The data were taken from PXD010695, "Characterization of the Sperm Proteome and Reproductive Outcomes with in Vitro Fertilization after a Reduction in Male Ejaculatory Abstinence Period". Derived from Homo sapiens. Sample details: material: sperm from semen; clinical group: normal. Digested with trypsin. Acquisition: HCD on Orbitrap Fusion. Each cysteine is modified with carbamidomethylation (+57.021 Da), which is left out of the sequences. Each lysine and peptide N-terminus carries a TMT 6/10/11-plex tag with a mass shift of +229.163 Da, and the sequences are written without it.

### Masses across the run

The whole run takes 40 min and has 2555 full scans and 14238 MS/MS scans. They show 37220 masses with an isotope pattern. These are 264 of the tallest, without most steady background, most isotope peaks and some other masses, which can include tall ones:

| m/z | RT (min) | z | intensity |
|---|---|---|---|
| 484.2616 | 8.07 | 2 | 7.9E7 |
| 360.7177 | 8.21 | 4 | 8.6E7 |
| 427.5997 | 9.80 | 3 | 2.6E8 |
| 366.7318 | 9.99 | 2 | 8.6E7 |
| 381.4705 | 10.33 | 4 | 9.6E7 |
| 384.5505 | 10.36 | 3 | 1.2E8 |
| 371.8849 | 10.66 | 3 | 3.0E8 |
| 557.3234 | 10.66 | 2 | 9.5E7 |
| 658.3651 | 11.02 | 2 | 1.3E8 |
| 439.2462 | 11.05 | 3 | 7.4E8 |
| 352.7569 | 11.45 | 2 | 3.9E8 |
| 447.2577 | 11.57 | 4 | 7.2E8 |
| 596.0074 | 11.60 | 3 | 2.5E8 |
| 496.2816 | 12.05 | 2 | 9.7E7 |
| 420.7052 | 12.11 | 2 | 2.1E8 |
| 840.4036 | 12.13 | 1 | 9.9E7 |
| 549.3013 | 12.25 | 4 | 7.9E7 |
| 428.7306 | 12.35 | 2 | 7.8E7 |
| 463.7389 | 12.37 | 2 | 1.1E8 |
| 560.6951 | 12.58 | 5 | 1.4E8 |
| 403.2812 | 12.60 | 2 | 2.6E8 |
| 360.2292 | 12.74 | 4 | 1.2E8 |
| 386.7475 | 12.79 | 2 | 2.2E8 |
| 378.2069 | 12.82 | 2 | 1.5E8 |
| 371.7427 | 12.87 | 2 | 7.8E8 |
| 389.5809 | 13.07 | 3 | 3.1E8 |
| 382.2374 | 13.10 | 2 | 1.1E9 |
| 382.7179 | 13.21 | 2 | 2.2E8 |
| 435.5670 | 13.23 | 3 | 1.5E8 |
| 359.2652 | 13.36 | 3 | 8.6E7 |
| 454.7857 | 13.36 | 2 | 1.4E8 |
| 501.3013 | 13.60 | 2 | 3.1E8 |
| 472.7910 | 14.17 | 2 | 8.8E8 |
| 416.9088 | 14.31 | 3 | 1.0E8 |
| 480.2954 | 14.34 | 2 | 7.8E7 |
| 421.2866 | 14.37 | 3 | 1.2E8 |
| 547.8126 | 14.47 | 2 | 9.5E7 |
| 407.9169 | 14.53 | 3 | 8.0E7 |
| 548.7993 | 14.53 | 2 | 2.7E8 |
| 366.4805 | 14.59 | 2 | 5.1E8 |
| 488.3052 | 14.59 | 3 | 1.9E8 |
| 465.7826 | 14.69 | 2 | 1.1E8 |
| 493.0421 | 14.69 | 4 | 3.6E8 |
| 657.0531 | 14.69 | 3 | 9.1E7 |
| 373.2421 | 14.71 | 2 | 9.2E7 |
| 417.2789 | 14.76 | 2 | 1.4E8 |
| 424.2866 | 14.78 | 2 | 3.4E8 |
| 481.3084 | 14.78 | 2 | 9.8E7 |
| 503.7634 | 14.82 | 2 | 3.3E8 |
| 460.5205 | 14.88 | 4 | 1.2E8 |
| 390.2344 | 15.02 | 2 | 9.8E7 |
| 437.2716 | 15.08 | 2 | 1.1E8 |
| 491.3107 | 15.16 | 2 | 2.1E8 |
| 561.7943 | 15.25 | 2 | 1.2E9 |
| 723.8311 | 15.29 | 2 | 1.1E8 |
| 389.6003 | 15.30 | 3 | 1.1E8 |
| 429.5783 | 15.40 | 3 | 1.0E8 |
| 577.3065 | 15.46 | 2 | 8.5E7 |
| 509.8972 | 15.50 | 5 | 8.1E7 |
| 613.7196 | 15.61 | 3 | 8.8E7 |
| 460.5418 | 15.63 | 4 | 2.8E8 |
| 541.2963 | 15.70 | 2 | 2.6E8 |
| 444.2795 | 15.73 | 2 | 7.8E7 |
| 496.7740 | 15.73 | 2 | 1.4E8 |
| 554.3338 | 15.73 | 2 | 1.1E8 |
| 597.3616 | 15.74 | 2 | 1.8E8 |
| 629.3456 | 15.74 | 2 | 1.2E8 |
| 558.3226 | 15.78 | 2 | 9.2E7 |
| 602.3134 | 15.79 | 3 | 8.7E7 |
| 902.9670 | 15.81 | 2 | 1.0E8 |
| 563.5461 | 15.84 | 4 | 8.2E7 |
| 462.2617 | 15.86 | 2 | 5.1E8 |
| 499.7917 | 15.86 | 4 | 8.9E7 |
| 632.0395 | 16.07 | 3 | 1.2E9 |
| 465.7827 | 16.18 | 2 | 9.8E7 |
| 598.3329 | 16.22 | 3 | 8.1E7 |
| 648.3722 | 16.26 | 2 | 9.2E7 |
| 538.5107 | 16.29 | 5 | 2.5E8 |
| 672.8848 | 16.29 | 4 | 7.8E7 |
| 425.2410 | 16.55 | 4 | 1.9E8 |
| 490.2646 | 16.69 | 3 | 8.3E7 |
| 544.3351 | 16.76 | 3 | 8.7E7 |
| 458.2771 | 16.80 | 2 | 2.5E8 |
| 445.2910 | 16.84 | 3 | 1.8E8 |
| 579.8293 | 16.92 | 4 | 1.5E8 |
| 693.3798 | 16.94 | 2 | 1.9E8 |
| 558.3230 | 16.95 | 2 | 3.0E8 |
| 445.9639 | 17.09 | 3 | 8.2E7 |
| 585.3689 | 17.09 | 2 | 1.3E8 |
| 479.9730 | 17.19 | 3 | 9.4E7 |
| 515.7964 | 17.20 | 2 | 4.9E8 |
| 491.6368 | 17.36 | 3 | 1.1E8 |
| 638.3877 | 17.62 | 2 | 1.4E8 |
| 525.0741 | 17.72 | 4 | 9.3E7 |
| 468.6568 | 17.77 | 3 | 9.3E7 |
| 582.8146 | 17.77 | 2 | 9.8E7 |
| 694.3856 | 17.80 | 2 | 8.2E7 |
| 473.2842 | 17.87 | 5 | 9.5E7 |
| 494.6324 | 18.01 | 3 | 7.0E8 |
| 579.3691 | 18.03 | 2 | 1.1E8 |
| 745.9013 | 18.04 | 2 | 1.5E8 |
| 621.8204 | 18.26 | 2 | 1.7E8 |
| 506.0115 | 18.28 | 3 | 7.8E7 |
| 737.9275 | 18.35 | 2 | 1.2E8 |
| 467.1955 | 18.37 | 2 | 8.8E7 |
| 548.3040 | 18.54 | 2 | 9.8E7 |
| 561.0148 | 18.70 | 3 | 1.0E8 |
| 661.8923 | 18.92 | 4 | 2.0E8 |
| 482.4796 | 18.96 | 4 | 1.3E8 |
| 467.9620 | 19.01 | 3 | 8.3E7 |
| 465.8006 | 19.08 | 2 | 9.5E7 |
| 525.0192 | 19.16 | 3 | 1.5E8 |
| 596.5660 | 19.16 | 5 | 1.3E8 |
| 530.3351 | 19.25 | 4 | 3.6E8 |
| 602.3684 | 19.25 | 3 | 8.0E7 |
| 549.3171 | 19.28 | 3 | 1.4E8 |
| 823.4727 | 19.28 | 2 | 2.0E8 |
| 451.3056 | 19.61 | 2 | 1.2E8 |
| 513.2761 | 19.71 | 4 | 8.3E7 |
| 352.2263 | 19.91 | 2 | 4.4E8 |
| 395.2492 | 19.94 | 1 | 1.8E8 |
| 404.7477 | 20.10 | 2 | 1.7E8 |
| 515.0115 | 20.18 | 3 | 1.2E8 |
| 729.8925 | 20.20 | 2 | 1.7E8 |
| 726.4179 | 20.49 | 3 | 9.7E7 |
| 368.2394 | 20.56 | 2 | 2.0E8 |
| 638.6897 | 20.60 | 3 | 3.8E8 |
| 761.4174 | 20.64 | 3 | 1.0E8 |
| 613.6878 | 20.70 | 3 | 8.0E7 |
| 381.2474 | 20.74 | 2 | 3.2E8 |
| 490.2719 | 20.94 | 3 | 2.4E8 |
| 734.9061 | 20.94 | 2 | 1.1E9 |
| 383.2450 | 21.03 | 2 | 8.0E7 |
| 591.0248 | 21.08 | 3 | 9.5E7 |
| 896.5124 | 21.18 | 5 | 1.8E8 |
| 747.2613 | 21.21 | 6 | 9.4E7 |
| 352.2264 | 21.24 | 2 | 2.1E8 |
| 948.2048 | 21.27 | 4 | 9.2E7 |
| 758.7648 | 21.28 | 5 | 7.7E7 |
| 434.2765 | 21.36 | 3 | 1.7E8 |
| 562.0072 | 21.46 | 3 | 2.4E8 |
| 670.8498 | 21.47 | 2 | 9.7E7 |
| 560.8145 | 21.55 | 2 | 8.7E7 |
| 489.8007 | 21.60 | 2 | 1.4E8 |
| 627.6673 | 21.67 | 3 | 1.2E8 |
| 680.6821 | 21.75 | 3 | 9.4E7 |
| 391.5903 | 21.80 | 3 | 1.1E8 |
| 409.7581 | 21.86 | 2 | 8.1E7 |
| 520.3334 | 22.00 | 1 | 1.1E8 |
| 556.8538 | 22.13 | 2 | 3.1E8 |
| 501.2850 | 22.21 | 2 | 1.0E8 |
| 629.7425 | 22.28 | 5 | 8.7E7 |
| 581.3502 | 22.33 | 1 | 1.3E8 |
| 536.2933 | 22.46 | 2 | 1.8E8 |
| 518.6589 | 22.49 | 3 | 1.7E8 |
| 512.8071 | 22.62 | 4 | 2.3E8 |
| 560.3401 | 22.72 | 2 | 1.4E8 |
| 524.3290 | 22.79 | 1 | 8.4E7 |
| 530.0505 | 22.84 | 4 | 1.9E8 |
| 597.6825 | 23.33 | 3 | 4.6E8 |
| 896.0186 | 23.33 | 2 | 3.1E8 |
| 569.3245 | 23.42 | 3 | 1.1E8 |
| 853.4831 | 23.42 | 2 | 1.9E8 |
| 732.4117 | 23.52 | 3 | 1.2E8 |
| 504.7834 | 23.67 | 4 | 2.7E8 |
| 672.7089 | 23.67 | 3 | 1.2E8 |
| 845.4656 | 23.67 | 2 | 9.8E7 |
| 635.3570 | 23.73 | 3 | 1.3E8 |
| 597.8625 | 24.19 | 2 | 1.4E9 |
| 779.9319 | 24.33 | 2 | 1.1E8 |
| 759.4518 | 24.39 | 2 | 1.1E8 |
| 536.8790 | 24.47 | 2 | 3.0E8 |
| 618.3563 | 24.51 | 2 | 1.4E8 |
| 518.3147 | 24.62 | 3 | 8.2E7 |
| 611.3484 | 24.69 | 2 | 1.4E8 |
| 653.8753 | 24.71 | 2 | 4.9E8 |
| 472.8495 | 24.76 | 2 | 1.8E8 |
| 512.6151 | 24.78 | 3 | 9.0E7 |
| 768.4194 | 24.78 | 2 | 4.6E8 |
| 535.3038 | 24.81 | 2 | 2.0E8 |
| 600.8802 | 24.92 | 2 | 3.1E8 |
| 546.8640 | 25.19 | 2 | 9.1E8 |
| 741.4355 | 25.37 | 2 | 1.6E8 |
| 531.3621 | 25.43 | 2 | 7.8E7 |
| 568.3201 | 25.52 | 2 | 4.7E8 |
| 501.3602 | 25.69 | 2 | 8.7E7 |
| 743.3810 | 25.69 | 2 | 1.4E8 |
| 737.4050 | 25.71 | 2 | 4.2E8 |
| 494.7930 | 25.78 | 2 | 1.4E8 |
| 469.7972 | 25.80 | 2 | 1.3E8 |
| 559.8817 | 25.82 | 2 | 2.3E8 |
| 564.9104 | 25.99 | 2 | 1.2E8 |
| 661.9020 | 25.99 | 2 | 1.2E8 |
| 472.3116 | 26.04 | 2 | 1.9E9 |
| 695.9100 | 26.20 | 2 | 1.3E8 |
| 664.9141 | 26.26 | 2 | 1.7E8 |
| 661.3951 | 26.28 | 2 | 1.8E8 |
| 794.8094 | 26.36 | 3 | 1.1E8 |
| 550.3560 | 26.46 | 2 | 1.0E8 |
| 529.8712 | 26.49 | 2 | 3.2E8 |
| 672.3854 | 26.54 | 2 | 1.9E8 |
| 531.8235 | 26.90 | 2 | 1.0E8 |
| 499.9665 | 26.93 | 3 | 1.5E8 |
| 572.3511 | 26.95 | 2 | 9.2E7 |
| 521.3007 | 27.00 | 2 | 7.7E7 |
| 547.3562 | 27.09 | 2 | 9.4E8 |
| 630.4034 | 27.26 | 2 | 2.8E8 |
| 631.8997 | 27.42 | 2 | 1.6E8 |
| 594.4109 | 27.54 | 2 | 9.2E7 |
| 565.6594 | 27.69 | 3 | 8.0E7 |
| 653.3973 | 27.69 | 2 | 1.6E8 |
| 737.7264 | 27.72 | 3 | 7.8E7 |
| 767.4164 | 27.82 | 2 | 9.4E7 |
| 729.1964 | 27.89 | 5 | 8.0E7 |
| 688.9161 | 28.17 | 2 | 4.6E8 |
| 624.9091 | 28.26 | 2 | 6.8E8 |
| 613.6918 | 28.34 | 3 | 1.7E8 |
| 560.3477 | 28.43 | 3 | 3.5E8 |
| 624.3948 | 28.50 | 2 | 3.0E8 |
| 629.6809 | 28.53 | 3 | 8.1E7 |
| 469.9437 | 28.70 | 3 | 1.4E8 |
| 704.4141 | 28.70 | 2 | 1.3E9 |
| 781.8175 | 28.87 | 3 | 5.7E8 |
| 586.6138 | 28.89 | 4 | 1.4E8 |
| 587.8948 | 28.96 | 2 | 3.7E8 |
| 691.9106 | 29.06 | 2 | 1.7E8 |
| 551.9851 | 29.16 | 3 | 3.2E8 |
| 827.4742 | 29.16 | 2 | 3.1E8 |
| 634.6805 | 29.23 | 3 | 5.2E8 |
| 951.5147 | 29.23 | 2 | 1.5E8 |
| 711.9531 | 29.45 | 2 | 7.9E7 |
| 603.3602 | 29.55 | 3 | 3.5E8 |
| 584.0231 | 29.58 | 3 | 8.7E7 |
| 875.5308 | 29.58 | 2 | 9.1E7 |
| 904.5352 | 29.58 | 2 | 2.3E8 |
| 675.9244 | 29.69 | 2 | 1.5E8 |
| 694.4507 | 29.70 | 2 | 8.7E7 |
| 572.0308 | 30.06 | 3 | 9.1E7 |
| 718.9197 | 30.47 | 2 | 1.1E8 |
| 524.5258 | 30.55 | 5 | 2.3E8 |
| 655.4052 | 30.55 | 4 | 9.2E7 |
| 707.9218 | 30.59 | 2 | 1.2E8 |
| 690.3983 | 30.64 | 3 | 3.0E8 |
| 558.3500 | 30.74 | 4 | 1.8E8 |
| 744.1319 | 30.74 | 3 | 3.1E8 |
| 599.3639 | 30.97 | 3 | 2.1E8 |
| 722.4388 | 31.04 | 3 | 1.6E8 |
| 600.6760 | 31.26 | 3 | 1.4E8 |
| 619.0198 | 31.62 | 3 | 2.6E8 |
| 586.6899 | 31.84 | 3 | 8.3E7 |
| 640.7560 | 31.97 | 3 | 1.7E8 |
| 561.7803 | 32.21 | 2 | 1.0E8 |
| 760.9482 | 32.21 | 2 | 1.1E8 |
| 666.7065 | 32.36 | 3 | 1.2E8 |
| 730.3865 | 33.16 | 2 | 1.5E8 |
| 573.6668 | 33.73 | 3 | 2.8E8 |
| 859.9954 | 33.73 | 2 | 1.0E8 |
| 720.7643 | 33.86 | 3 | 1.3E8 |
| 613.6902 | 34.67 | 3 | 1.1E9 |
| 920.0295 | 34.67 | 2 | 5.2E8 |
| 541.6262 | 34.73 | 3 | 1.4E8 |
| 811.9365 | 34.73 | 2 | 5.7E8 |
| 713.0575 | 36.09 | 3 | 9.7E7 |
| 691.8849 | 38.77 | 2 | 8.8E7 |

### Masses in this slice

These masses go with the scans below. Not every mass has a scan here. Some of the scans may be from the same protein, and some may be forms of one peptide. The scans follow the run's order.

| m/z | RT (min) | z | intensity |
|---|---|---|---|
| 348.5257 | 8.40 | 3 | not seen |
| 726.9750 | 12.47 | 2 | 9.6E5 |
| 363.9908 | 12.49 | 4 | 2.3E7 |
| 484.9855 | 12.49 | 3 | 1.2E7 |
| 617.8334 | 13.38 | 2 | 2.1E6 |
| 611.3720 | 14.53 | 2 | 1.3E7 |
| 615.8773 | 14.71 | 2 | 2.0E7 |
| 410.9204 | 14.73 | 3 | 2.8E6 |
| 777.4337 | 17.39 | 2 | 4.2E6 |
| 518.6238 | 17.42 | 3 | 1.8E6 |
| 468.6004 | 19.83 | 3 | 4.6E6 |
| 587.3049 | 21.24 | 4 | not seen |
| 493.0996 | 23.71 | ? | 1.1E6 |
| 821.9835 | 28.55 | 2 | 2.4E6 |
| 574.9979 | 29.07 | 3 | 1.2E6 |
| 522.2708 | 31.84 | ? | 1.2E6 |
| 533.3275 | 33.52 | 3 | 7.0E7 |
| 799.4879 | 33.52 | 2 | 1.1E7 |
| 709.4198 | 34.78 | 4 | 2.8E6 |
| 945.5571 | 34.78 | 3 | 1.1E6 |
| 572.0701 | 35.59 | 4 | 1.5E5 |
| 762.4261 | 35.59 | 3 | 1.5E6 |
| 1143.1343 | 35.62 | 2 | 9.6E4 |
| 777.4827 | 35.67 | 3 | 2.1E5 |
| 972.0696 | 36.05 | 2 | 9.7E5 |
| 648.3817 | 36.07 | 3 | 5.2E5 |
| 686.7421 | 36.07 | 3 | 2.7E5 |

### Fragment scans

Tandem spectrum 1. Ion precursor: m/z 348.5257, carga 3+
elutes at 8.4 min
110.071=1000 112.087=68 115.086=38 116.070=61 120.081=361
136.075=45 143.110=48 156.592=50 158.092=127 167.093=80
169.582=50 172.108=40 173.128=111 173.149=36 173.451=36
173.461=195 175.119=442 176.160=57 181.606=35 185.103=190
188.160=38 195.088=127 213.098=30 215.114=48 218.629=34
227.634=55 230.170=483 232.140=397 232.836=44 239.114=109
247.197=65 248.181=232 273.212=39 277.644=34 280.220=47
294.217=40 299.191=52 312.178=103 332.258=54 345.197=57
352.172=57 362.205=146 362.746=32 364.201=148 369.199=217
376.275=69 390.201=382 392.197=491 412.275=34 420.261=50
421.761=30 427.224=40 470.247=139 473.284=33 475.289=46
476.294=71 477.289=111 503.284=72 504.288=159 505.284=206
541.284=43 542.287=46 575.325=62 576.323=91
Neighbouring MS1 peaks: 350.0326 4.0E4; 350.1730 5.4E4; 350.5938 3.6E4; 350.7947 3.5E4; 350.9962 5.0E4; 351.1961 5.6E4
Interpreted peaks:
  110.07 H immonium
  112.09 R-NH3 immonium
  158.09 y1-NH3
  167.09 internal HG-CO
  175.12 y1
  185.10 y3++
  195.09 internal HG
  215.11 y2-NH3
  230.17 whole tag
  232.14 y2
  239.11 internal TH
  352.17 y3-NH3
  362.21 a1
  369.20 y3
  390.20 b1
  470.25 y4
  475.29 a2
  503.28 b2
  541.28 y5
Interpretation: CLATHGR
P(correct): 99%
Lower-ranked matches: none

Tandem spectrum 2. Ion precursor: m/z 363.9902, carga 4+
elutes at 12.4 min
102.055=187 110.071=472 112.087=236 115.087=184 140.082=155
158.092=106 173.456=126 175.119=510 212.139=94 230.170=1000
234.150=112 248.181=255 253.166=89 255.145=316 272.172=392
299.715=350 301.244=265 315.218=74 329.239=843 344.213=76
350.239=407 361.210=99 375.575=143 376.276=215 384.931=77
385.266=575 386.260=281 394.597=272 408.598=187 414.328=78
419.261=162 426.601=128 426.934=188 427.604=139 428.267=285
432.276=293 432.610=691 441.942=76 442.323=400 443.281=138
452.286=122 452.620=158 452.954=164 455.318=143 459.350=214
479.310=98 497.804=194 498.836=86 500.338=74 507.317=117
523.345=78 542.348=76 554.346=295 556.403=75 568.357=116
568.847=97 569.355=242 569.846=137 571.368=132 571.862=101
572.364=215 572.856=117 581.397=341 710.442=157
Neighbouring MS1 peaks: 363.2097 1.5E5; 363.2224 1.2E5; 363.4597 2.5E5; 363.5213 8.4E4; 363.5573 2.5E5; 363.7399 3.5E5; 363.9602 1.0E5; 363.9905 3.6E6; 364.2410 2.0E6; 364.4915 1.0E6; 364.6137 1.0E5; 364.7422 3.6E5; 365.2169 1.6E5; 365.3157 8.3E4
Interpreted peaks:
  102.06 E immonium
  112.09 R-NH3 immonium
  158.09 y1-NH3
  175.12 y1
  230.17 whole tag
  255.15 y2-NH3
  272.17 y2
  299.72 b3++
  301.24 a1
  315.22 y3++
  329.24 b1
  375.58 y7+++
  394.60 b6+++
  414.33 a2
  419.26 y5-H2O++
  428.27 y5++
  442.32 b2
  497.80 y6-NH3++
  554.35 y7-NH3++
  581.40 b3-NH3
  710.44 b4-NH3
Interpretation: VIREPKPR
P(correct): 99%
Lower-ranked matches: none

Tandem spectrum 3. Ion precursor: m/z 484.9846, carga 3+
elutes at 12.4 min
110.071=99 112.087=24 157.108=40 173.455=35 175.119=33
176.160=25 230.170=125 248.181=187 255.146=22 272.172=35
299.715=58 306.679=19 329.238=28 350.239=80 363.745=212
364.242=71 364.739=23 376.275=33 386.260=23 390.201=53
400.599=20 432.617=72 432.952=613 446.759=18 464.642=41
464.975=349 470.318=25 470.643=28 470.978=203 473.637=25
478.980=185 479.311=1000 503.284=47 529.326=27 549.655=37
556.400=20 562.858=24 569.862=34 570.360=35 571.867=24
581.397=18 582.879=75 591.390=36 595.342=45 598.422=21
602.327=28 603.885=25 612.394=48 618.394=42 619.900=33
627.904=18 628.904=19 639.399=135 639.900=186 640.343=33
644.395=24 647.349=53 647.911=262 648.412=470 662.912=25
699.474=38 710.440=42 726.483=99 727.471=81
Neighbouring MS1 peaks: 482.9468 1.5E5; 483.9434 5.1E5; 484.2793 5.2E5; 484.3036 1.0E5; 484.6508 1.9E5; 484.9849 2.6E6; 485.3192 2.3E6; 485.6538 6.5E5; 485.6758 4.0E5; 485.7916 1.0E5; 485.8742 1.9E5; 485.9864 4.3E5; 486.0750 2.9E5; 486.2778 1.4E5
Same neutral mass as scan 2, at another charge and at about the same time. Shared peaks include scan 2's b1, b3++, y1 and y2.
Interpreted peaks:
  112.09 R-NH3 immonium
  157.11 y1-H2O
  175.12 y1
  230.17 whole tag
  255.15 y2-NH3
  272.17 y2
  299.72 b3++
  329.24 b1
  363.75 y4++
  478.98 parent-H2O+++
  479.31 parent-NH3+++
  562.86 y7++
  581.40 b3-NH3
  582.88 b6-NH3++
  591.39 b6++
  598.42 b3
  699.47 a4
  710.44 b4-NH3
  726.48 y4
  727.47 b4
Interpretation: VIREPKPR
P(correct): 95%
Lower-ranked matches: none

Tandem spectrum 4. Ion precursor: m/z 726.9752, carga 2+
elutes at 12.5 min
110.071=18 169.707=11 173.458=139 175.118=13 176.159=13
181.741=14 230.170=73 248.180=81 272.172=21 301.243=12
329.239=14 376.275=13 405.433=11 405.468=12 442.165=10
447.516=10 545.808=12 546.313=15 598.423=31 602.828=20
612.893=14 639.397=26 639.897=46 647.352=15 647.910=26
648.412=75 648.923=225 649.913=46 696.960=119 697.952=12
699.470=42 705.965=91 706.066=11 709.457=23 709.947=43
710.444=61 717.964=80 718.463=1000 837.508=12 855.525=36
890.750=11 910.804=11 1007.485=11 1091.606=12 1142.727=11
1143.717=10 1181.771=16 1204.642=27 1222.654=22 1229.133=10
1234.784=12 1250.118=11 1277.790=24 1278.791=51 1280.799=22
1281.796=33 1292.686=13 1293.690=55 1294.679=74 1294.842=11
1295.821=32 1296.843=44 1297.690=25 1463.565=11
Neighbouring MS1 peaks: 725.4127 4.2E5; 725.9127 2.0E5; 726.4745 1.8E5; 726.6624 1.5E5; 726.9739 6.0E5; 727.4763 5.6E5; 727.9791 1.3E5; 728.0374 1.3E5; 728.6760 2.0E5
The same neutral mass as scan 3, at another charge and at about the same time. Shared peaks include that scan's b1, b3, y1 and y2.
Interpreted peaks:
  175.12 y1
  230.17 whole tag
  272.17 y2
  301.24 a1
  329.24 b1
  598.42 b3
  709.46 b4-H2O
  710.44 b4-NH3
  717.96 parent-H2O++
  718.46 parent-NH3++
  837.51 y5-H2O
  855.53 y5
  1181.77 b6
Interpretation: VIREPKPR
P(correct): 85%
Lower-ranked matches: none

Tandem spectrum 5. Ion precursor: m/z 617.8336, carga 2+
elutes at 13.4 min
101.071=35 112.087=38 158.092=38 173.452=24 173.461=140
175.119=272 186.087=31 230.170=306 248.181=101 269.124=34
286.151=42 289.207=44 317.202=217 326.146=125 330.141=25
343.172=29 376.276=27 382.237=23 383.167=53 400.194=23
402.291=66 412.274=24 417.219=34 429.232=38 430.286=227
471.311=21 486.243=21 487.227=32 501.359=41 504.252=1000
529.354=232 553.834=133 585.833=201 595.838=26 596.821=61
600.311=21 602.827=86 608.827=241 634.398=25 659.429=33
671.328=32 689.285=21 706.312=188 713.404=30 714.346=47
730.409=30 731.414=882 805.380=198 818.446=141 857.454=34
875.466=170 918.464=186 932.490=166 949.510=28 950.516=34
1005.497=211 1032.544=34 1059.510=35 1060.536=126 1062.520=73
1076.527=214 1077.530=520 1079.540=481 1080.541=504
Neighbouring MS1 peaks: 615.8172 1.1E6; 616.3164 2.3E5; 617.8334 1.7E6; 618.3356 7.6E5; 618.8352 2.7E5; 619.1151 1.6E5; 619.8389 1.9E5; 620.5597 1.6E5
Interpreted peaks:
  101.07 Q immonium
  112.09 R-NH3 immonium
  158.09 y1-NH3
  175.12 y1
  186.09 internal GQ
  230.17 whole tag
  286.15 y2-NH3
  289.21 a1
  317.20 b1
  330.14 internal SGGQ
  343.17 y3-NH3
  400.19 y4-NH3
  402.29 a2
  412.27 b2-H2O
  417.22 y4
  430.29 b2
  486.24 y5-H2O
  487.23 y5-NH3
  501.36 a3
  504.25 y5
  529.35 b3
  608.83 parent-H2O++
  689.29 y7-NH3
  706.31 y7
  713.40 b5-H2O
  731.41 b5
  805.38 y8
  818.45 b6
  857.45 b7-H2O
  875.47 b7
  918.46 y9
  932.49 b8
Interpretation: SLVSDSGGQR
P(correct): 99%
Lower-ranked matches: none

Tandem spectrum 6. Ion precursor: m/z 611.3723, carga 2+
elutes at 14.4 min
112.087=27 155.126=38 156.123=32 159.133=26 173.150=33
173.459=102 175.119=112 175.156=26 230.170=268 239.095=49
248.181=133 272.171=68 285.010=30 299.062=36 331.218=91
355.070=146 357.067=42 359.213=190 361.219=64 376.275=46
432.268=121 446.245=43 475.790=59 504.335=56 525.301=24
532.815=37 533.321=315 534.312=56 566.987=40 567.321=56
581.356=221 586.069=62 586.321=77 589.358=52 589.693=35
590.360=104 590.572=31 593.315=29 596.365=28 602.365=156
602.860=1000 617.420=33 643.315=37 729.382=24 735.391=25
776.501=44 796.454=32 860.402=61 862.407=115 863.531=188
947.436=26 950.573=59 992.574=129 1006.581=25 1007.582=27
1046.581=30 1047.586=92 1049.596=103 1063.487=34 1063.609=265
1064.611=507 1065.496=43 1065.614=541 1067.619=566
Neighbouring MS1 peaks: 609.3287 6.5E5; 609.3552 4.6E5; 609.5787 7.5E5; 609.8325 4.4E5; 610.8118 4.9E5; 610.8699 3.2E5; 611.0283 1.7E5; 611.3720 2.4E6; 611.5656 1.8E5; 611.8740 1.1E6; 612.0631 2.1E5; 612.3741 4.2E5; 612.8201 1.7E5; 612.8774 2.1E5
Interpreted peaks: no ion series assigned
Interpretation: unassigned

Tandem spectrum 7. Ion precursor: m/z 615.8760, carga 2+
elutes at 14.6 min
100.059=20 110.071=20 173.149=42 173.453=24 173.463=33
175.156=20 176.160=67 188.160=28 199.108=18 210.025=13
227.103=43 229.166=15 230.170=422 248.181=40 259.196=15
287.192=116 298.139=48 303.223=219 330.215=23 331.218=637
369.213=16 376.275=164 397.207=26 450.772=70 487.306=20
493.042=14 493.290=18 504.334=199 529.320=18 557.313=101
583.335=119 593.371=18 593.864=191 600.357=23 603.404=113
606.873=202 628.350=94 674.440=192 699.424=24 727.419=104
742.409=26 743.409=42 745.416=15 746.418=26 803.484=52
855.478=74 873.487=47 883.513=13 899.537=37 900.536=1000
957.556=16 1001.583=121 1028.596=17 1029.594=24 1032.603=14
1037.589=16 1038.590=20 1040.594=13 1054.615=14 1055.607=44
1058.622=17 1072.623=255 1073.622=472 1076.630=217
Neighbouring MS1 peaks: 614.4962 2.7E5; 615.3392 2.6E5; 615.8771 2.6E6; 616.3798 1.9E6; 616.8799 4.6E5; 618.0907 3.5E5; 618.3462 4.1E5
Interpreted peaks:
  199.11 internal PE-CO
  227.10 internal PE
  230.17 whole tag
  298.14 internal PEA
  303.22 a1
  331.22 b1
  376.28 y1
  397.21 internal PEAV
  450.77 y6++
  487.31 y2-NH3
  504.33 y2
  529.32 a3
  557.31 b3
  600.36 a4
  603.40 y3
  606.87 parent-H2O++
  628.35 b4
  674.44 y4
  699.42 a5
  727.42 b5
  803.48 y5
  855.48 b6
  883.51 y6-NH3
  900.54 y6
Interpretation: TPEAVQK
P(correct): 99%
Lower-ranked matches: none

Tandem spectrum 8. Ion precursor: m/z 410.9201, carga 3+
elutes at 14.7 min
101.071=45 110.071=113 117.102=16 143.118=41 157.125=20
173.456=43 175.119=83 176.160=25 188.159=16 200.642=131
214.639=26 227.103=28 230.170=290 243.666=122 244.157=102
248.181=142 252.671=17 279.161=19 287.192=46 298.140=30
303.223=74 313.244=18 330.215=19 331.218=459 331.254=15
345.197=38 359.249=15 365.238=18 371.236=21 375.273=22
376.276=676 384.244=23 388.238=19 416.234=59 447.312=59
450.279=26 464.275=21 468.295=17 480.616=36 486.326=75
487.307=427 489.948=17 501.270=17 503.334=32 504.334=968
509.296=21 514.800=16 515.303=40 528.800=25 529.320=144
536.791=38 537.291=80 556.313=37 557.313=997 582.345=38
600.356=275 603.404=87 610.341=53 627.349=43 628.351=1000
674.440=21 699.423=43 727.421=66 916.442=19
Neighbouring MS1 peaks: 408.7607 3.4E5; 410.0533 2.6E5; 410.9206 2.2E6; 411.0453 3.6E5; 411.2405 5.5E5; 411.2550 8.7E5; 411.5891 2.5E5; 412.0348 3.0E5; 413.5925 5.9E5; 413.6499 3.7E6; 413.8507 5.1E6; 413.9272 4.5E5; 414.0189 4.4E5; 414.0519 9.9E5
Same neutral mass as scan 7, in a different charge state and at about the same time. Recurring here: scan 7's b1, b3, b4, b5, y1, y2, y3 and y4.
Interpreted peaks:
  101.07 Q immonium
  227.10 internal PE
  230.17 whole tag
  244.16 y2-NH3++
  252.67 y2++
  298.14 internal PEA
  303.22 a1
  331.22 b1
  359.25 y1-NH3
  376.28 y1
  486.33 y2-H2O
  487.31 y2-NH3
  504.33 y2
  529.32 a3
  557.31 b3
  600.36 a4
  603.40 y3
  610.34 b4-H2O
  628.35 b4
  674.44 y4
  699.42 a5
  727.42 b5
Interpretation: TPEAVQK
P(correct): 99%
Lower-ranked matches: none

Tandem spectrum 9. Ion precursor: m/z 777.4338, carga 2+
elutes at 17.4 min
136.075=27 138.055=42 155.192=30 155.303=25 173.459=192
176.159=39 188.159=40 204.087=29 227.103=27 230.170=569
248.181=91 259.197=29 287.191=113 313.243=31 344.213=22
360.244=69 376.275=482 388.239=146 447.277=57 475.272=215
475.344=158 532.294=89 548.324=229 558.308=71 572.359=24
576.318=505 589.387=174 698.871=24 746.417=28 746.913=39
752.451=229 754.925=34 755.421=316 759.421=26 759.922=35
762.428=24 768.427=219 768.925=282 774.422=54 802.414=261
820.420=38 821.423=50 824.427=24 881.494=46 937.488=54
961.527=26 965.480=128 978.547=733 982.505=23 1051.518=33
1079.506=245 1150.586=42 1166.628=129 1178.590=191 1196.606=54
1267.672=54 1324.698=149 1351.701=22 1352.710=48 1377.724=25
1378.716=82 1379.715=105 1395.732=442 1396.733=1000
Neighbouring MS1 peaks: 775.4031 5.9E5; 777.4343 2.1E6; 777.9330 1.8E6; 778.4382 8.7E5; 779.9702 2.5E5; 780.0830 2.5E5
Interpreted peaks:
  136.08 Y immonium
  227.10 internal PE
  230.17 whole tag
  259.20 a1
  287.19 b1
  360.24 a2
  376.28 y1
  388.24 b2
  447.28 a3
  475.27 b3
  475.34 y2
  548.32 a4
  558.31 b4-H2O
  572.36 y3-NH3
  576.32 b4
  589.39 y3
  752.45 y4
  768.43 parent-H2O++
  768.93 parent-NH3++
  774.42 a6
  802.41 b6
  881.49 y5
  937.49 a7
  961.53 y6-NH3
  965.48 b7
  978.55 y6
  1166.63 y8
  1178.59 b9
  1267.67 y9
Interpretation: GTSTPEYNVK
P(correct): 99%
Lower-ranked matches: none

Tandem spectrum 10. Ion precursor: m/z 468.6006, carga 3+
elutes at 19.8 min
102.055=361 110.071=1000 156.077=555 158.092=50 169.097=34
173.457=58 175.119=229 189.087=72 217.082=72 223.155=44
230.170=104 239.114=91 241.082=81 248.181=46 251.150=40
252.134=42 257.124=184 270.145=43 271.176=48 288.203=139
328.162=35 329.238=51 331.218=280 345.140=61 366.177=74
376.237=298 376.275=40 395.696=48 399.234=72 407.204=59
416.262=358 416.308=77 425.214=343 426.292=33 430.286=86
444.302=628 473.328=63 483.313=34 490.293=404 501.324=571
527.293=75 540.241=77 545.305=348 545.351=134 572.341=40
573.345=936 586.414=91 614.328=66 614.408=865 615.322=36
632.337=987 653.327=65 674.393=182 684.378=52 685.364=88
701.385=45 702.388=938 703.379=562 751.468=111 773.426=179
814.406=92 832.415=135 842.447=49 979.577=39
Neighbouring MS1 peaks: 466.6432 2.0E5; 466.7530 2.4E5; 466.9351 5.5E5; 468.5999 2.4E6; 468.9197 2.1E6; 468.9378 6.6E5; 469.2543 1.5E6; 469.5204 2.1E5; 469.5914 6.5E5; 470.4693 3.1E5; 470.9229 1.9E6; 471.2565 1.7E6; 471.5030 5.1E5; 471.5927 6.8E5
Interpreted peaks:
  110.07 H immonium
  156.08 y1
  230.17 whole tag
  239.11 y2-H2O
  252.13 internal PAT-H2O
  257.12 y2
  270.15 internal PAT
  328.16 y3
  329.24 b1
  366.18 internal HID
  376.24 b5++
  395.70 y7++
  407.20 y4-H2O
  425.21 y4
  430.29 b2
  473.33 a3
  483.31 b3-H2O
  490.29 b7++
  501.32 b3
  540.24 y5
  586.41 a4
  614.41 b4
  653.33 y6
  751.47 b5
  979.58 b7
Interpretation: VTAIHIDPATH
P(correct): 99%
Lower-ranked matches: none

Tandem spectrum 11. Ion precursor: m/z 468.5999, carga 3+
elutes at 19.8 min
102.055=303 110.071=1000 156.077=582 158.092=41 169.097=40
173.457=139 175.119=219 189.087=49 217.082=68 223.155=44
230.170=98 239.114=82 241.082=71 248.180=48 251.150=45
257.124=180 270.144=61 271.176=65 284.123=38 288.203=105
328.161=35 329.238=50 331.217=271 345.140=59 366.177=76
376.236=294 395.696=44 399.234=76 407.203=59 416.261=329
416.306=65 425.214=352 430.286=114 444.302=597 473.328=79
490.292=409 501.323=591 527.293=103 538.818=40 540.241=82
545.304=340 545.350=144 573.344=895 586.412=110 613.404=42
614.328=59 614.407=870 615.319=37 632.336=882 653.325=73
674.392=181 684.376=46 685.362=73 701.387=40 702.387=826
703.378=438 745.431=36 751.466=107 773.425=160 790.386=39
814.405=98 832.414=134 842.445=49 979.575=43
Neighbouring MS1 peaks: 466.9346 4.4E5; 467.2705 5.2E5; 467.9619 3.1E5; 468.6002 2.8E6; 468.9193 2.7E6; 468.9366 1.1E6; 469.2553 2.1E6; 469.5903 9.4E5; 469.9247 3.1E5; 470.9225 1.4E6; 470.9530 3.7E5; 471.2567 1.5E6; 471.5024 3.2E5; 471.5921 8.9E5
The same precursor as scan 10 and at about the same time. Recurring here: scan 10's b7++, y1, y2, y3, y4, y5, y6 and y7++.
Interpreted peaks:
  110.07 H immonium
  156.08 y1
  169.10 internal PA
  223.16 internal IH-CO
  230.17 whole tag
  239.11 y2-H2O
  251.15 internal IH
  257.12 y2
  270.14 internal PAT
  284.12 internal DPA
  328.16 y3
  329.24 b1
  366.18 internal HID
  376.24 b5++
  395.70 y7++
  407.20 y4-H2O
  425.21 y4
  430.29 b2
  473.33 a3
  490.29 b7++
  501.32 b3
  538.82 b8++
  540.24 y5
  586.41 a4
  614.41 b4
  653.33 y6
  751.47 b5
  790.39 y7
  979.58 b7
Interpretation: VTAIHIDPATH
P(correct): 99%
Lower-ranked matches: none

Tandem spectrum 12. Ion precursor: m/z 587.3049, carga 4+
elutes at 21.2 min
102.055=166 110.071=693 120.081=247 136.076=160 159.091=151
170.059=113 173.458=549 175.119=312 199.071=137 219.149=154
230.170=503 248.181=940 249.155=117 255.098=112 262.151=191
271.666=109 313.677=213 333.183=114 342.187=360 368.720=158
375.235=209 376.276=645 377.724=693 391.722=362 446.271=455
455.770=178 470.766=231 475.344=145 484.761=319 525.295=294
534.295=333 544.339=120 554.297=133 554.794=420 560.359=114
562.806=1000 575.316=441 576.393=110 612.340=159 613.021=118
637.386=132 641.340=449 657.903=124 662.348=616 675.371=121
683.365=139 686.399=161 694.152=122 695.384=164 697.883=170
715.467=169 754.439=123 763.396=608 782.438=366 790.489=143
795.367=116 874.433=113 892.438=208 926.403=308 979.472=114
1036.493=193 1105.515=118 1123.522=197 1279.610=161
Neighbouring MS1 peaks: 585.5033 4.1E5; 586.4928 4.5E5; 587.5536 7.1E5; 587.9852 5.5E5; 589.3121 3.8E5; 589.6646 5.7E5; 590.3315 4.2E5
Interpreted peaks:
  102.06 E immonium
  110.07 H immonium
  159.09 W immonium
  175.12 y1
  230.17 whole tag
  262.15 y2
  313.68 b4++
  333.18 b5-H2O++
  342.19 b5++
  375.24 y3
  391.72 b6++
  446.27 y4
  484.76 b7++
  525.30 b3
  534.30 b8++
  562.81 b9++
  575.32 y5
  612.34 b10++
  662.35 y6
  683.37 b5
  754.44 a6
  763.40 y7
  782.44 b6
  874.43 y8-H2O
  892.44 y8
  979.47 y9
  1036.49 y10
  1105.52 y11-H2O
  1123.52 y11
  1279.61 y13
Interpretation: GTHTGVWVGVSGSETSEALSR
P(correct): 99%
Lower-ranked matches: none

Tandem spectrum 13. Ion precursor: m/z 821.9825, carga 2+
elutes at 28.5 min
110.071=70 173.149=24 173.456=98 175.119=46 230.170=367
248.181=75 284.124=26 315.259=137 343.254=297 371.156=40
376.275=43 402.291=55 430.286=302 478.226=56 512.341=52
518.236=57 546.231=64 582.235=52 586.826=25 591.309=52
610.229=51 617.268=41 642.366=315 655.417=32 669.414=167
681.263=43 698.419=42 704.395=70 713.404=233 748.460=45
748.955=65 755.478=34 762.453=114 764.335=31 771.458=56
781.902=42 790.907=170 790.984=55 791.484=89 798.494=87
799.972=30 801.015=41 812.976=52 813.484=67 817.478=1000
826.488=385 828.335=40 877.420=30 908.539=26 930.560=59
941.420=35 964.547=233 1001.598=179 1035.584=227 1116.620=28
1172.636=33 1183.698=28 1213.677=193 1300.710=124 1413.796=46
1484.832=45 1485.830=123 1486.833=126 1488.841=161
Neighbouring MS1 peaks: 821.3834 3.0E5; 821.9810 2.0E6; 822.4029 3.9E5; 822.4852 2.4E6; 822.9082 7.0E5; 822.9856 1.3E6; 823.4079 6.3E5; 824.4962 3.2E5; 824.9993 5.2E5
Interpreted peaks:
  230.17 whole tag
  284.12 internal PDA
  315.26 a1
  343.25 b1
  371.16 internal SPDA
  402.29 a2
  430.29 b2
  512.34 internal PGK
  642.37 b4
  669.41 b9++
  698.42 internal PGKW
  713.40 b5
  762.45 b10++
  798.49 a6
  812.98 parent-H2O++
  813.48 parent-H2O++ isotope
  817.48 y5
  826.49 b6
  930.56 y6
  1001.60 y7
  1116.62 y8
  1213.68 y9
  1300.71 y10
Interpretation: LSPDAIPGKWT
P(correct): 99%
Lower-ranked matches: none

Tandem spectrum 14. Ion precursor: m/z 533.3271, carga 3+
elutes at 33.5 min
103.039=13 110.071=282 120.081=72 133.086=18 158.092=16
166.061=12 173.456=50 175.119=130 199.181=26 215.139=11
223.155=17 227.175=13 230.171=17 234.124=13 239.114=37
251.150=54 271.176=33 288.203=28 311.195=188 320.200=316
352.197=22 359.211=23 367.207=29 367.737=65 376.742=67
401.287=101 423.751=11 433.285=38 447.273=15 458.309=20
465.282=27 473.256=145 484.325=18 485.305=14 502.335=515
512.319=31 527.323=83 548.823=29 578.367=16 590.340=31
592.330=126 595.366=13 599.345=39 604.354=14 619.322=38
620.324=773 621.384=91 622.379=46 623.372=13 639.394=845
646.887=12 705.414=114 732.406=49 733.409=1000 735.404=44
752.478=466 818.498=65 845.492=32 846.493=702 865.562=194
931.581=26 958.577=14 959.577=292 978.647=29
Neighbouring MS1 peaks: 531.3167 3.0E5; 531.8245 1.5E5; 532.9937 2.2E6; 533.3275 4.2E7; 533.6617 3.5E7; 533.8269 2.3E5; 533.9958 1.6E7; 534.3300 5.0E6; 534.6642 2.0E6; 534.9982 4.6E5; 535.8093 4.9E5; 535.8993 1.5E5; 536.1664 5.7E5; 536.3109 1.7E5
Interpreted peaks:
  110.07 H immonium
  120.08 F immonium
  158.09 y1-NH3
  175.12 y1
  199.18 internal LL-CO
  215.14 internal TL
  223.16 internal LH-CO
  227.18 internal LL
  230.17 whole tag
  239.11 internal HT
  251.15 internal LH
  271.18 y2-NH3
  288.20 y2
  311.20 y5-H2O++
  320.20 y5++
  352.20 internal LHT
  359.21 b1
  367.74 y6-H2O++
  376.74 y6++
  401.29 y3
  433.29 y7++
  465.28 internal LLHT
  473.26 b3
  484.33 y4-H2O
  485.31 y4-NH3
  502.34 y4
  527.32 parent-H2O+++
  548.82 b8++
  590.34 b9-H2O++
  592.33 a4
  599.35 b9++
  620.32 b4
  621.38 y5-H2O
  639.39 y5
  646.89 b10-H2O++
  705.41 a5
  733.41 b5
  752.48 y6
  818.50 a6
  846.49 b6
  865.56 y7
  931.58 a7
  959.58 b7
  978.65 y8
Interpretation: EGGFLLLHTLLR
P(correct): 99%
Lower-ranked matches: none

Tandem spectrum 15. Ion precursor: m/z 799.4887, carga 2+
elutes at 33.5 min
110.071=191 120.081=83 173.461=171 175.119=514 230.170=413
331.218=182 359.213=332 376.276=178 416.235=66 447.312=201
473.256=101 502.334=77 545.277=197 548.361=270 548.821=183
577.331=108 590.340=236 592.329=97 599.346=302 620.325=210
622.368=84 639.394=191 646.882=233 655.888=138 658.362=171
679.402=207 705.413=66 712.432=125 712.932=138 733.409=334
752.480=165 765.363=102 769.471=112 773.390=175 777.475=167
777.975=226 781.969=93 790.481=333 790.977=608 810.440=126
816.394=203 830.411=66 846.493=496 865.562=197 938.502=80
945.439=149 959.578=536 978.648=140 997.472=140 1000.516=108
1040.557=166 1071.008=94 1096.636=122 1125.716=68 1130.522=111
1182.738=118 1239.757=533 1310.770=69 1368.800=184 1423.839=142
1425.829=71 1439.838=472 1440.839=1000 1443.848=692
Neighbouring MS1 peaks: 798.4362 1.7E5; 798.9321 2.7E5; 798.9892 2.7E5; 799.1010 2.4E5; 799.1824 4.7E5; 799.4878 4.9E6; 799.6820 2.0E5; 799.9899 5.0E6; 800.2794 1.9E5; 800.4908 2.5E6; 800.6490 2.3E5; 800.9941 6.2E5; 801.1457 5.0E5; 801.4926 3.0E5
Same neutral mass as scan 14, at another charge and at about the same time. Recurring here: scan 14's b8++, b9++, y1, y4, y5, y6, y7 and y8.
Interpreted peaks:
  110.07 H immonium
  120.08 F immonium
  175.12 y1
  230.17 whole tag
  331.22 a1
  359.21 b1
  416.24 b2
  473.26 b3
  502.33 y4
  548.82 b8++
  590.34 b9-H2O++
  592.33 a4
  599.35 b9++
  620.33 b4
  622.37 y5-NH3
  639.39 y5
  646.88 b10-H2O++
  655.89 b10++
  705.41 a5
  712.43 b11++
  712.93 b11++ isotope
  733.41 b5
  752.48 y6
  790.48 parent-H2O++
  790.98 parent-NH3++
  846.49 b6
  865.56 y7
  959.58 b7
  978.65 y8
  1096.64 b8
  1125.72 y9
  1182.74 y10
  1239.76 y11
  1310.77 b10
Interpretation: EGGFLLLHTLLR
P(correct): 99%
Lower-ranked matches: none

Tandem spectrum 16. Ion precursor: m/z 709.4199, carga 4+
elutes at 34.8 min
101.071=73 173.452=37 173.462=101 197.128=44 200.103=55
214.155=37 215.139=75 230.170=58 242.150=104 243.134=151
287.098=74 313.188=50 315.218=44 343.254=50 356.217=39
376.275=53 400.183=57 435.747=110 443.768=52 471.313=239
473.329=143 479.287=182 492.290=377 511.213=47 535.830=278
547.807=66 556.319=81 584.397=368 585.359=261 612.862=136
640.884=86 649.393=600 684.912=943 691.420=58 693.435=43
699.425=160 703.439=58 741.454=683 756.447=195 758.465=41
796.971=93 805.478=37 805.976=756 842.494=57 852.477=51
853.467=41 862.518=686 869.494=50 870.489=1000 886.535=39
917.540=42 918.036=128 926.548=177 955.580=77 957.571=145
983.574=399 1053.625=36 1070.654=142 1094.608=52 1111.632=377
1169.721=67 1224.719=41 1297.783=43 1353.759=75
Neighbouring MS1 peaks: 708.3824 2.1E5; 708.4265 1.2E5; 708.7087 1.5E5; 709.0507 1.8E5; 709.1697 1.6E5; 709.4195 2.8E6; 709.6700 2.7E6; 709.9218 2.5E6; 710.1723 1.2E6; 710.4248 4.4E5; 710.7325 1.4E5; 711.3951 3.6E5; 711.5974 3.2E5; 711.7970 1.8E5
Interpreted peaks:
  101.07 Q immonium
  200.10 internal AQ
  214.16 internal QL-CO
  215.14 internal LE-CO
  230.17 whole tag
  242.15 internal QL
  243.13 internal LE
  287.10 internal N[Deamidated]GN
  313.19 internal LAQ
  315.22 y3++
  343.25 b1
  356.22 internal LEL
  376.28 y1
  400.18 internal LN[Deamidated]GN
  443.77 y5++
  471.31 b2
  473.33 y2
  479.29 y6++
  535.83 y7++
  584.40 b3
  585.36 y8++
  640.88 y9-NH3++
  649.39 y9++
  684.91 y10++
  699.43 b4
  741.45 y11++
  756.45 b5
  758.47 y4
  796.97 y12-H2O++
  805.98 y12++
  842.49 a6
  852.48 b6-H2O
  853.47 b6-NH3
  862.52 y13++
  870.49 b6
  886.54 y5
  917.54 y14-H2O++
  918.04 y14-NH3++
  926.55 y14++
  955.58 a7
  957.57 y6
  983.57 b7
  1053.63 y7-NH3
  1070.65 y7
  1094.61 b8-NH3
  1111.63 b8
  1169.72 y8
  1224.72 b9
  1297.78 y9
  1353.76 b10
Interpretation: LQLN[Deamidated]GNLQLELAQVLAQERPK
P(correct): 99%
Lower-ranked matches: none

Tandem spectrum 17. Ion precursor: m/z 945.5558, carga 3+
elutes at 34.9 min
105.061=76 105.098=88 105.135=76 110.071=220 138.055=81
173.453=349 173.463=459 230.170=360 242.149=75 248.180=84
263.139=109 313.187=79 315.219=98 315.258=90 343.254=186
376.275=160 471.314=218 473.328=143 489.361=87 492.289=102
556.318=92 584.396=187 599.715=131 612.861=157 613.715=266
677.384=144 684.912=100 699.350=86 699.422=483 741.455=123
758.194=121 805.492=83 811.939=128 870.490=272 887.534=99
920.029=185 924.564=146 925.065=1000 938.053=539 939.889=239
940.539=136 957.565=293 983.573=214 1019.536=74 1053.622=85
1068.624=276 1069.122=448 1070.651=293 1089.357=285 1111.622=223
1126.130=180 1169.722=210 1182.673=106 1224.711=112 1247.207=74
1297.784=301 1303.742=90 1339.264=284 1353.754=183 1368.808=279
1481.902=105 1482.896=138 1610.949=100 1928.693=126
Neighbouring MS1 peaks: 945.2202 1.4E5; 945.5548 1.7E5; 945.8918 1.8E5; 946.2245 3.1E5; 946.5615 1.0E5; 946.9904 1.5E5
The same neutral mass as scan 16, in a different charge state and at about the same time. Shared peaks include that scan's y2, y3++, y6, y7, y8, y9, y10++ and y11++.
Interpreted peaks:
  230.17 whole tag
  242.15 internal QL
  313.19 internal LAQ
  315.22 y3++
  315.26 a1
  343.25 b1
  376.28 y1
  471.31 b2
  473.33 y2
  584.40 b3
  684.91 y10++
  699.42 b4
  741.46 y11++
  870.49 b6
  939.89 parent-NH3+++
  940.54 y6-NH3
  957.57 y6
  983.57 b7
  1053.62 y7-NH3
  1068.62 y17++
  1069.12 y17++ isotope
  1070.65 y7
  1111.62 b8
  1126.13 y18++
  1169.72 y8
  1182.67 y19++
  1224.71 b9
  1297.78 y9
  1353.75 b10
  1368.81 y10
  1481.90 y11
  1482.90 y11 isotope
  1610.95 y12
Interpretation: LQLN[Deamidated]GNLQLELAQVLAQERPK
P(correct): 99%
Lower-ranked matches: none

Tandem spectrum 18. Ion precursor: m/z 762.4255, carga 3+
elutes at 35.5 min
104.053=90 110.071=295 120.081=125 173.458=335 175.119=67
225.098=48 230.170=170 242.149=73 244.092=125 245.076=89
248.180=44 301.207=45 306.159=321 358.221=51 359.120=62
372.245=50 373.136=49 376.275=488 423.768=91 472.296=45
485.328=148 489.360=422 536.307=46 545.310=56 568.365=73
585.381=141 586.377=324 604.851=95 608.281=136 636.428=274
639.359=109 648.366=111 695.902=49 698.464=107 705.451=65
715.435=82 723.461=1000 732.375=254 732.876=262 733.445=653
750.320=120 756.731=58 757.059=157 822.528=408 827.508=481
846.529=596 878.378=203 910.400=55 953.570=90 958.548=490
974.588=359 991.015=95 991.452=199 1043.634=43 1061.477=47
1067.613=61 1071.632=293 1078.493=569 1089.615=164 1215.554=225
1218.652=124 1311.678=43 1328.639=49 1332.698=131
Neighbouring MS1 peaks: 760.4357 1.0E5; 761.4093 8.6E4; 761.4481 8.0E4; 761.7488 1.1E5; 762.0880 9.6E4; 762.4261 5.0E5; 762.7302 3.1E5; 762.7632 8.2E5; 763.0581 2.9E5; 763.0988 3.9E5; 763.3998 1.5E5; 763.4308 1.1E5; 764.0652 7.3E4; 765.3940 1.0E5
Interpreted peaks:
  104.05 M immonium
  120.08 F immonium
  230.17 whole tag
  242.15 internal LQ
  244.09 internal QD
  245.08 internal DE
  301.21 b1
  359.12 internal DEN
  372.25 b2
  373.14 internal QDE
  376.28 y1
  485.33 b3
  489.36 y2
  568.37 b4-H2O
  586.38 b4
  636.43 y3
  705.45 y4-H2O
  715.44 b5-H2O
  723.46 y4
  733.45 b5
  822.53 y5
  846.53 b6
  953.57 y6
  974.59 b7
  1067.61 y7
  1089.62 b8
  1218.65 b9
  1311.68 y9
  1332.70 b10
Interpretation: AALTFLQDENMVSFIK
P(correct): 99%
Lower-ranked matches: none

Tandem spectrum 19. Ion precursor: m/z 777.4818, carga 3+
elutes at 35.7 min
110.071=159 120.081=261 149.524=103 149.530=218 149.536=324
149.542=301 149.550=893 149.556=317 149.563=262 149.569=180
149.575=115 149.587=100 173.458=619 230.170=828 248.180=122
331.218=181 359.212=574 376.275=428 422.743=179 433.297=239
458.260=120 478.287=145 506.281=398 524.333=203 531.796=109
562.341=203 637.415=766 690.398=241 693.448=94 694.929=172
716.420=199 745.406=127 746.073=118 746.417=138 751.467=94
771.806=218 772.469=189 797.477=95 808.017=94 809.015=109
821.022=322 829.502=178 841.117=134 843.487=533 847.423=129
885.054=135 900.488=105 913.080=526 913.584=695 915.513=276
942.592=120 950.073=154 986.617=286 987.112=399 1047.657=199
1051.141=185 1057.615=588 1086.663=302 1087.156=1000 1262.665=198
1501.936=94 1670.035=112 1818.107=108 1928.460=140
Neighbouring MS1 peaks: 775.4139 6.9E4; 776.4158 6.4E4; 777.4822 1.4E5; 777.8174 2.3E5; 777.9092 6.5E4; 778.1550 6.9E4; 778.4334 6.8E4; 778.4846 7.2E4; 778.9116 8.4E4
Interpreted peaks:
  120.08 F immonium
  230.17 whole tag
  331.22 a1
  359.21 b1
  376.28 y1
  433.30 y2
  478.29 a2
  506.28 b2
  524.33 y5++
  562.34 y3
  637.42 y7++
  690.40 y4
  694.93 y8++
  716.42 b4
  751.47 y9++
  771.81 parent-NH3+++
  808.02 y10++
  821.02 b10++
  829.50 b5
  885.05 b11++
  913.08 y12++
  913.58 y12++ isotope
  942.59 b6
  986.62 y13++
  987.11 y13++ isotope
  1047.66 y5
  1057.62 b7
  1501.94 y9
Interpretation: EFPLLLDIIKQEGK
P(correct): 99%
Lower-ranked matches: none
Probably mixed in: TIDWVAFAEIIPQNQK (3+), giving b4 745.41, y5 843.49, b6 915.51, b9 1262.67

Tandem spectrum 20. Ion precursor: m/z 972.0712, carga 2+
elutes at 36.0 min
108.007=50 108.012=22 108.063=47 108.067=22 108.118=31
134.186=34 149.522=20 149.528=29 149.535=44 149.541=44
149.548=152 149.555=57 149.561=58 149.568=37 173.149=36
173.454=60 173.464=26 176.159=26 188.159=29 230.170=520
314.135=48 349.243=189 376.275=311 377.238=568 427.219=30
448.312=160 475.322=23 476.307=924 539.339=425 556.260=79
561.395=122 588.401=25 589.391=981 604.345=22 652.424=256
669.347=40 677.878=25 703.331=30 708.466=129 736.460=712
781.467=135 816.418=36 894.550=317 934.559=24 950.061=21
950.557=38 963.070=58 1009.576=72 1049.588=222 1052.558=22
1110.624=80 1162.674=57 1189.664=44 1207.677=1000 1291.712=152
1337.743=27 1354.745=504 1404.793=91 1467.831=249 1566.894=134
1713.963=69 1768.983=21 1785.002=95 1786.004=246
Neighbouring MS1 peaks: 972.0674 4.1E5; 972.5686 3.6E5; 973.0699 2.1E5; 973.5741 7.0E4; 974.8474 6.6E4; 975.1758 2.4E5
Interpreted peaks:
  230.17 whole tag
  314.14 internal PTD
  349.24 a1
  376.28 y1
  377.24 b1
  427.22 internal PTDL
  448.31 a2
  476.31 b2
  539.34 y2
  556.26 internal PTDLE
  561.40 a3
  589.39 b3
  604.35 y8++
  652.42 y3
  669.35 internal PTDLEI
  677.88 y9++
  708.47 a4
  736.46 b4
  781.47 y4
  894.55 y5
  934.56 b6
  963.07 parent-H2O++
  1009.58 y6
  1049.59 b7
  1110.62 y7
  1162.67 b8
  1189.66 y8-H2O
  1207.68 y8
  1291.71 b9
  1354.75 y9
  1404.79 b10
  1467.83 y10
  1566.89 y11
Interpretation: FVIFPTDLEIYK
P(correct): 99%
Lower-ranked matches: none

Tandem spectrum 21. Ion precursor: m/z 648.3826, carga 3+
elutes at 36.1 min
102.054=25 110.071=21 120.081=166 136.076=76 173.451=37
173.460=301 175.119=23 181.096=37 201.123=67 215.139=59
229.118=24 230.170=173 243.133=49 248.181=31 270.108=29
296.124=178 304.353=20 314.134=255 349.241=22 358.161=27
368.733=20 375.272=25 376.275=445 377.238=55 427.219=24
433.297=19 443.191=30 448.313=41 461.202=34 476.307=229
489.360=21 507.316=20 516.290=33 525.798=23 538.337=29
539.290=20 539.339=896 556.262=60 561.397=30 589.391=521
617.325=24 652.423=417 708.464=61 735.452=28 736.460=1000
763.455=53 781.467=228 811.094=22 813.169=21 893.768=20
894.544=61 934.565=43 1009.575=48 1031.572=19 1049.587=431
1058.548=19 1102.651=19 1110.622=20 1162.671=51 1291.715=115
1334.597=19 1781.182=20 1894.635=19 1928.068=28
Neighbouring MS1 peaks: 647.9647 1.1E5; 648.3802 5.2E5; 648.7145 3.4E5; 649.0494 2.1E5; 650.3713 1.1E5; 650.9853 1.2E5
The same neutral mass as scan 20, at another charge and at about the same time. The peaks in common include that scan's b9, y1, y2, y3, y4, y5, y6 and y7.
Interpreted peaks:
  102.05 E immonium
  120.08 F immonium
  136.08 Y immonium
  201.12 internal DL-CO
  215.14 internal LE-CO
  229.12 internal DL
  230.17 whole tag
  243.13 internal LE
  296.12 internal PTD-H2O
  314.13 internal PTD
  349.24 a1
  358.16 internal DLE
  376.28 y1
  377.24 b1
  427.22 internal PTDL
  448.31 a2
  461.20 internal FPTD
  476.31 b2
  539.34 y2
  556.26 internal PTDLE
  561.40 a3
  589.39 b3
  652.42 y3
  708.46 a4
  736.46 b4
  763.46 y4-H2O
  781.47 y4
  894.54 y5
  934.57 b6
  1009.58 y6
  1031.57 b7-H2O
  1049.59 b7
  1110.62 y7
  1162.67 b8
  1291.72 b9
Interpretation: FVIFPTDLEIYK
P(correct): 99%
Lower-ranked matches: none

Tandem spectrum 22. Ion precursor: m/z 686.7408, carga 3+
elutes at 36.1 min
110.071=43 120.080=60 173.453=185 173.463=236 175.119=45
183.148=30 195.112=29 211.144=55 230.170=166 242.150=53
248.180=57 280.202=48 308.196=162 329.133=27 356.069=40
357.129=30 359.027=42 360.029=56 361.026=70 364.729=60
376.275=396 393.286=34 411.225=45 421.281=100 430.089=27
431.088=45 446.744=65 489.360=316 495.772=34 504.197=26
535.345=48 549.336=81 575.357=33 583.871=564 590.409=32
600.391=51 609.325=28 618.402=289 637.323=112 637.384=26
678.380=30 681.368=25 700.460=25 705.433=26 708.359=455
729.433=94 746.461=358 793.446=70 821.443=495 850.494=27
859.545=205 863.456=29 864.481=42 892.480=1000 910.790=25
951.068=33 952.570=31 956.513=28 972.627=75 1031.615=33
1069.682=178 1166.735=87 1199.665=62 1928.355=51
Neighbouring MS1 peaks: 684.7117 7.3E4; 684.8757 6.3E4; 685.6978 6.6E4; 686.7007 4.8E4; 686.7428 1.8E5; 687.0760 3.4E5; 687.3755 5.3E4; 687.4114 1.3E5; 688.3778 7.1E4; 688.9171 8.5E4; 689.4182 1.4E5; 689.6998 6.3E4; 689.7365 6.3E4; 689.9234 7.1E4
Interpreted peaks:
  120.08 F immonium
  183.15 internal PL-CO
  195.11 internal PP
  211.14 internal PL
  230.17 whole tag
  242.15 internal LQ
  308.20 internal PPL
  364.73 y4-H2O++
  376.28 y1
  421.28 internal PPLL
  489.36 y2
  535.35 y7++
  549.34 internal PPLLQ
  575.36 y8-NH3++
  583.87 y8++
  600.39 y3-H2O
  609.33 a3
  618.40 y3
  637.32 b3
  678.38 internal PPLLQE
  708.36 b4
  729.43 y4-NH3
  746.46 y4
  793.45 a5
  821.44 b5
  859.55 y5
  864.48 a6
  892.48 b6
  972.63 y6
  1069.68 y7
  1166.74 y8
  1199.67 b9
Interpretation: FMEAIAPPLLQELK
P(correct): 99%
Lower-ranked matches: none

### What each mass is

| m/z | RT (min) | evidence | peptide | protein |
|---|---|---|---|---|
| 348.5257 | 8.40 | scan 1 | CLATHGR | FASN |
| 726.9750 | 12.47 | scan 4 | VIREPKPR | FASN |
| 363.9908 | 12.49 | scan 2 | VIREPKPR | FASN |
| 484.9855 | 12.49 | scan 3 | VIREPKPR | FASN |
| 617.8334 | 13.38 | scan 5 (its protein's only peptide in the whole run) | SLVSDSGGQR | CCDC7 (rests on one peptide) |
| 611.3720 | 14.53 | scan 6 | unknown | - |
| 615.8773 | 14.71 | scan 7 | TPEAVQK | FASN |
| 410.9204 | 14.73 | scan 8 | TPEAVQK | FASN |
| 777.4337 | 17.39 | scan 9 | GTSTPEYNVK | CAPN5 |
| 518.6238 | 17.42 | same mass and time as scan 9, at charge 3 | GTSTPEYNVK | CAPN5 |
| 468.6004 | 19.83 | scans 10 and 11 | VTAIHIDPATH | FASN |
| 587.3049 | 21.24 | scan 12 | GTHTGVWVGVSGSETSEALSR | FASN |
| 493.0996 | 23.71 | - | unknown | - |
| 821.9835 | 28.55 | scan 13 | LSPDAIPGKWT | FASN |
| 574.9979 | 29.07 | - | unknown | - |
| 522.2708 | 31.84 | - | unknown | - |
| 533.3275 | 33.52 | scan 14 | EGGFLLLHTLLR | FASN |
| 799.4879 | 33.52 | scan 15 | EGGFLLLHTLLR | FASN |
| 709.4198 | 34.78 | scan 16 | LQLN[Deamidated]GNLQLELAQVLAQERPK | FASN |
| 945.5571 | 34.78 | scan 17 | LQLN[Deamidated]GNLQLELAQVLAQERPK | FASN |
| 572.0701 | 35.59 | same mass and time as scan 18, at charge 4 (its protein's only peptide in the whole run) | AALTFLQDENMVSFIK | TTC39A (or a close relative) (rests on one peptide) |
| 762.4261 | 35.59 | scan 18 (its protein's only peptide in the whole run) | AALTFLQDENMVSFIK | TTC39A (or a close relative) (rests on one peptide) |
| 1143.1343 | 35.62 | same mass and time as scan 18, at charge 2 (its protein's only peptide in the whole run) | AALTFLQDENMVSFIK | TTC39A (or a close relative) (rests on one peptide) |
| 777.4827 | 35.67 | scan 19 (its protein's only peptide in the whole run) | EFPLLLDIIKQEGK | CCDC168 (rests on one peptide) |
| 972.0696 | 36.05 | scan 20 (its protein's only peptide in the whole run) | FVIFPTDLEIYK | PARP9 (rests on one peptide) |
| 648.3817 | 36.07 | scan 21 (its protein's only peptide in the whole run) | FVIFPTDLEIYK | PARP9 (rests on one peptide) |
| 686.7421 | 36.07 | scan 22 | FMEAIAPPLLQELK | FASN |

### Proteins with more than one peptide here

- Scans 1, 2, 3, 4, 7, 8, 10, 11, 12, 13, 14, 15, 16, 17 and 22: 9 peptides of Fatty acid synthase (FASN, P49327). These scans cover residues 102-122, 430-436, 686-699, 701-708, 1052-1062, 1188-1208, 1338-1349, 1583-1593 and 1759-1765 of its 2511 residues.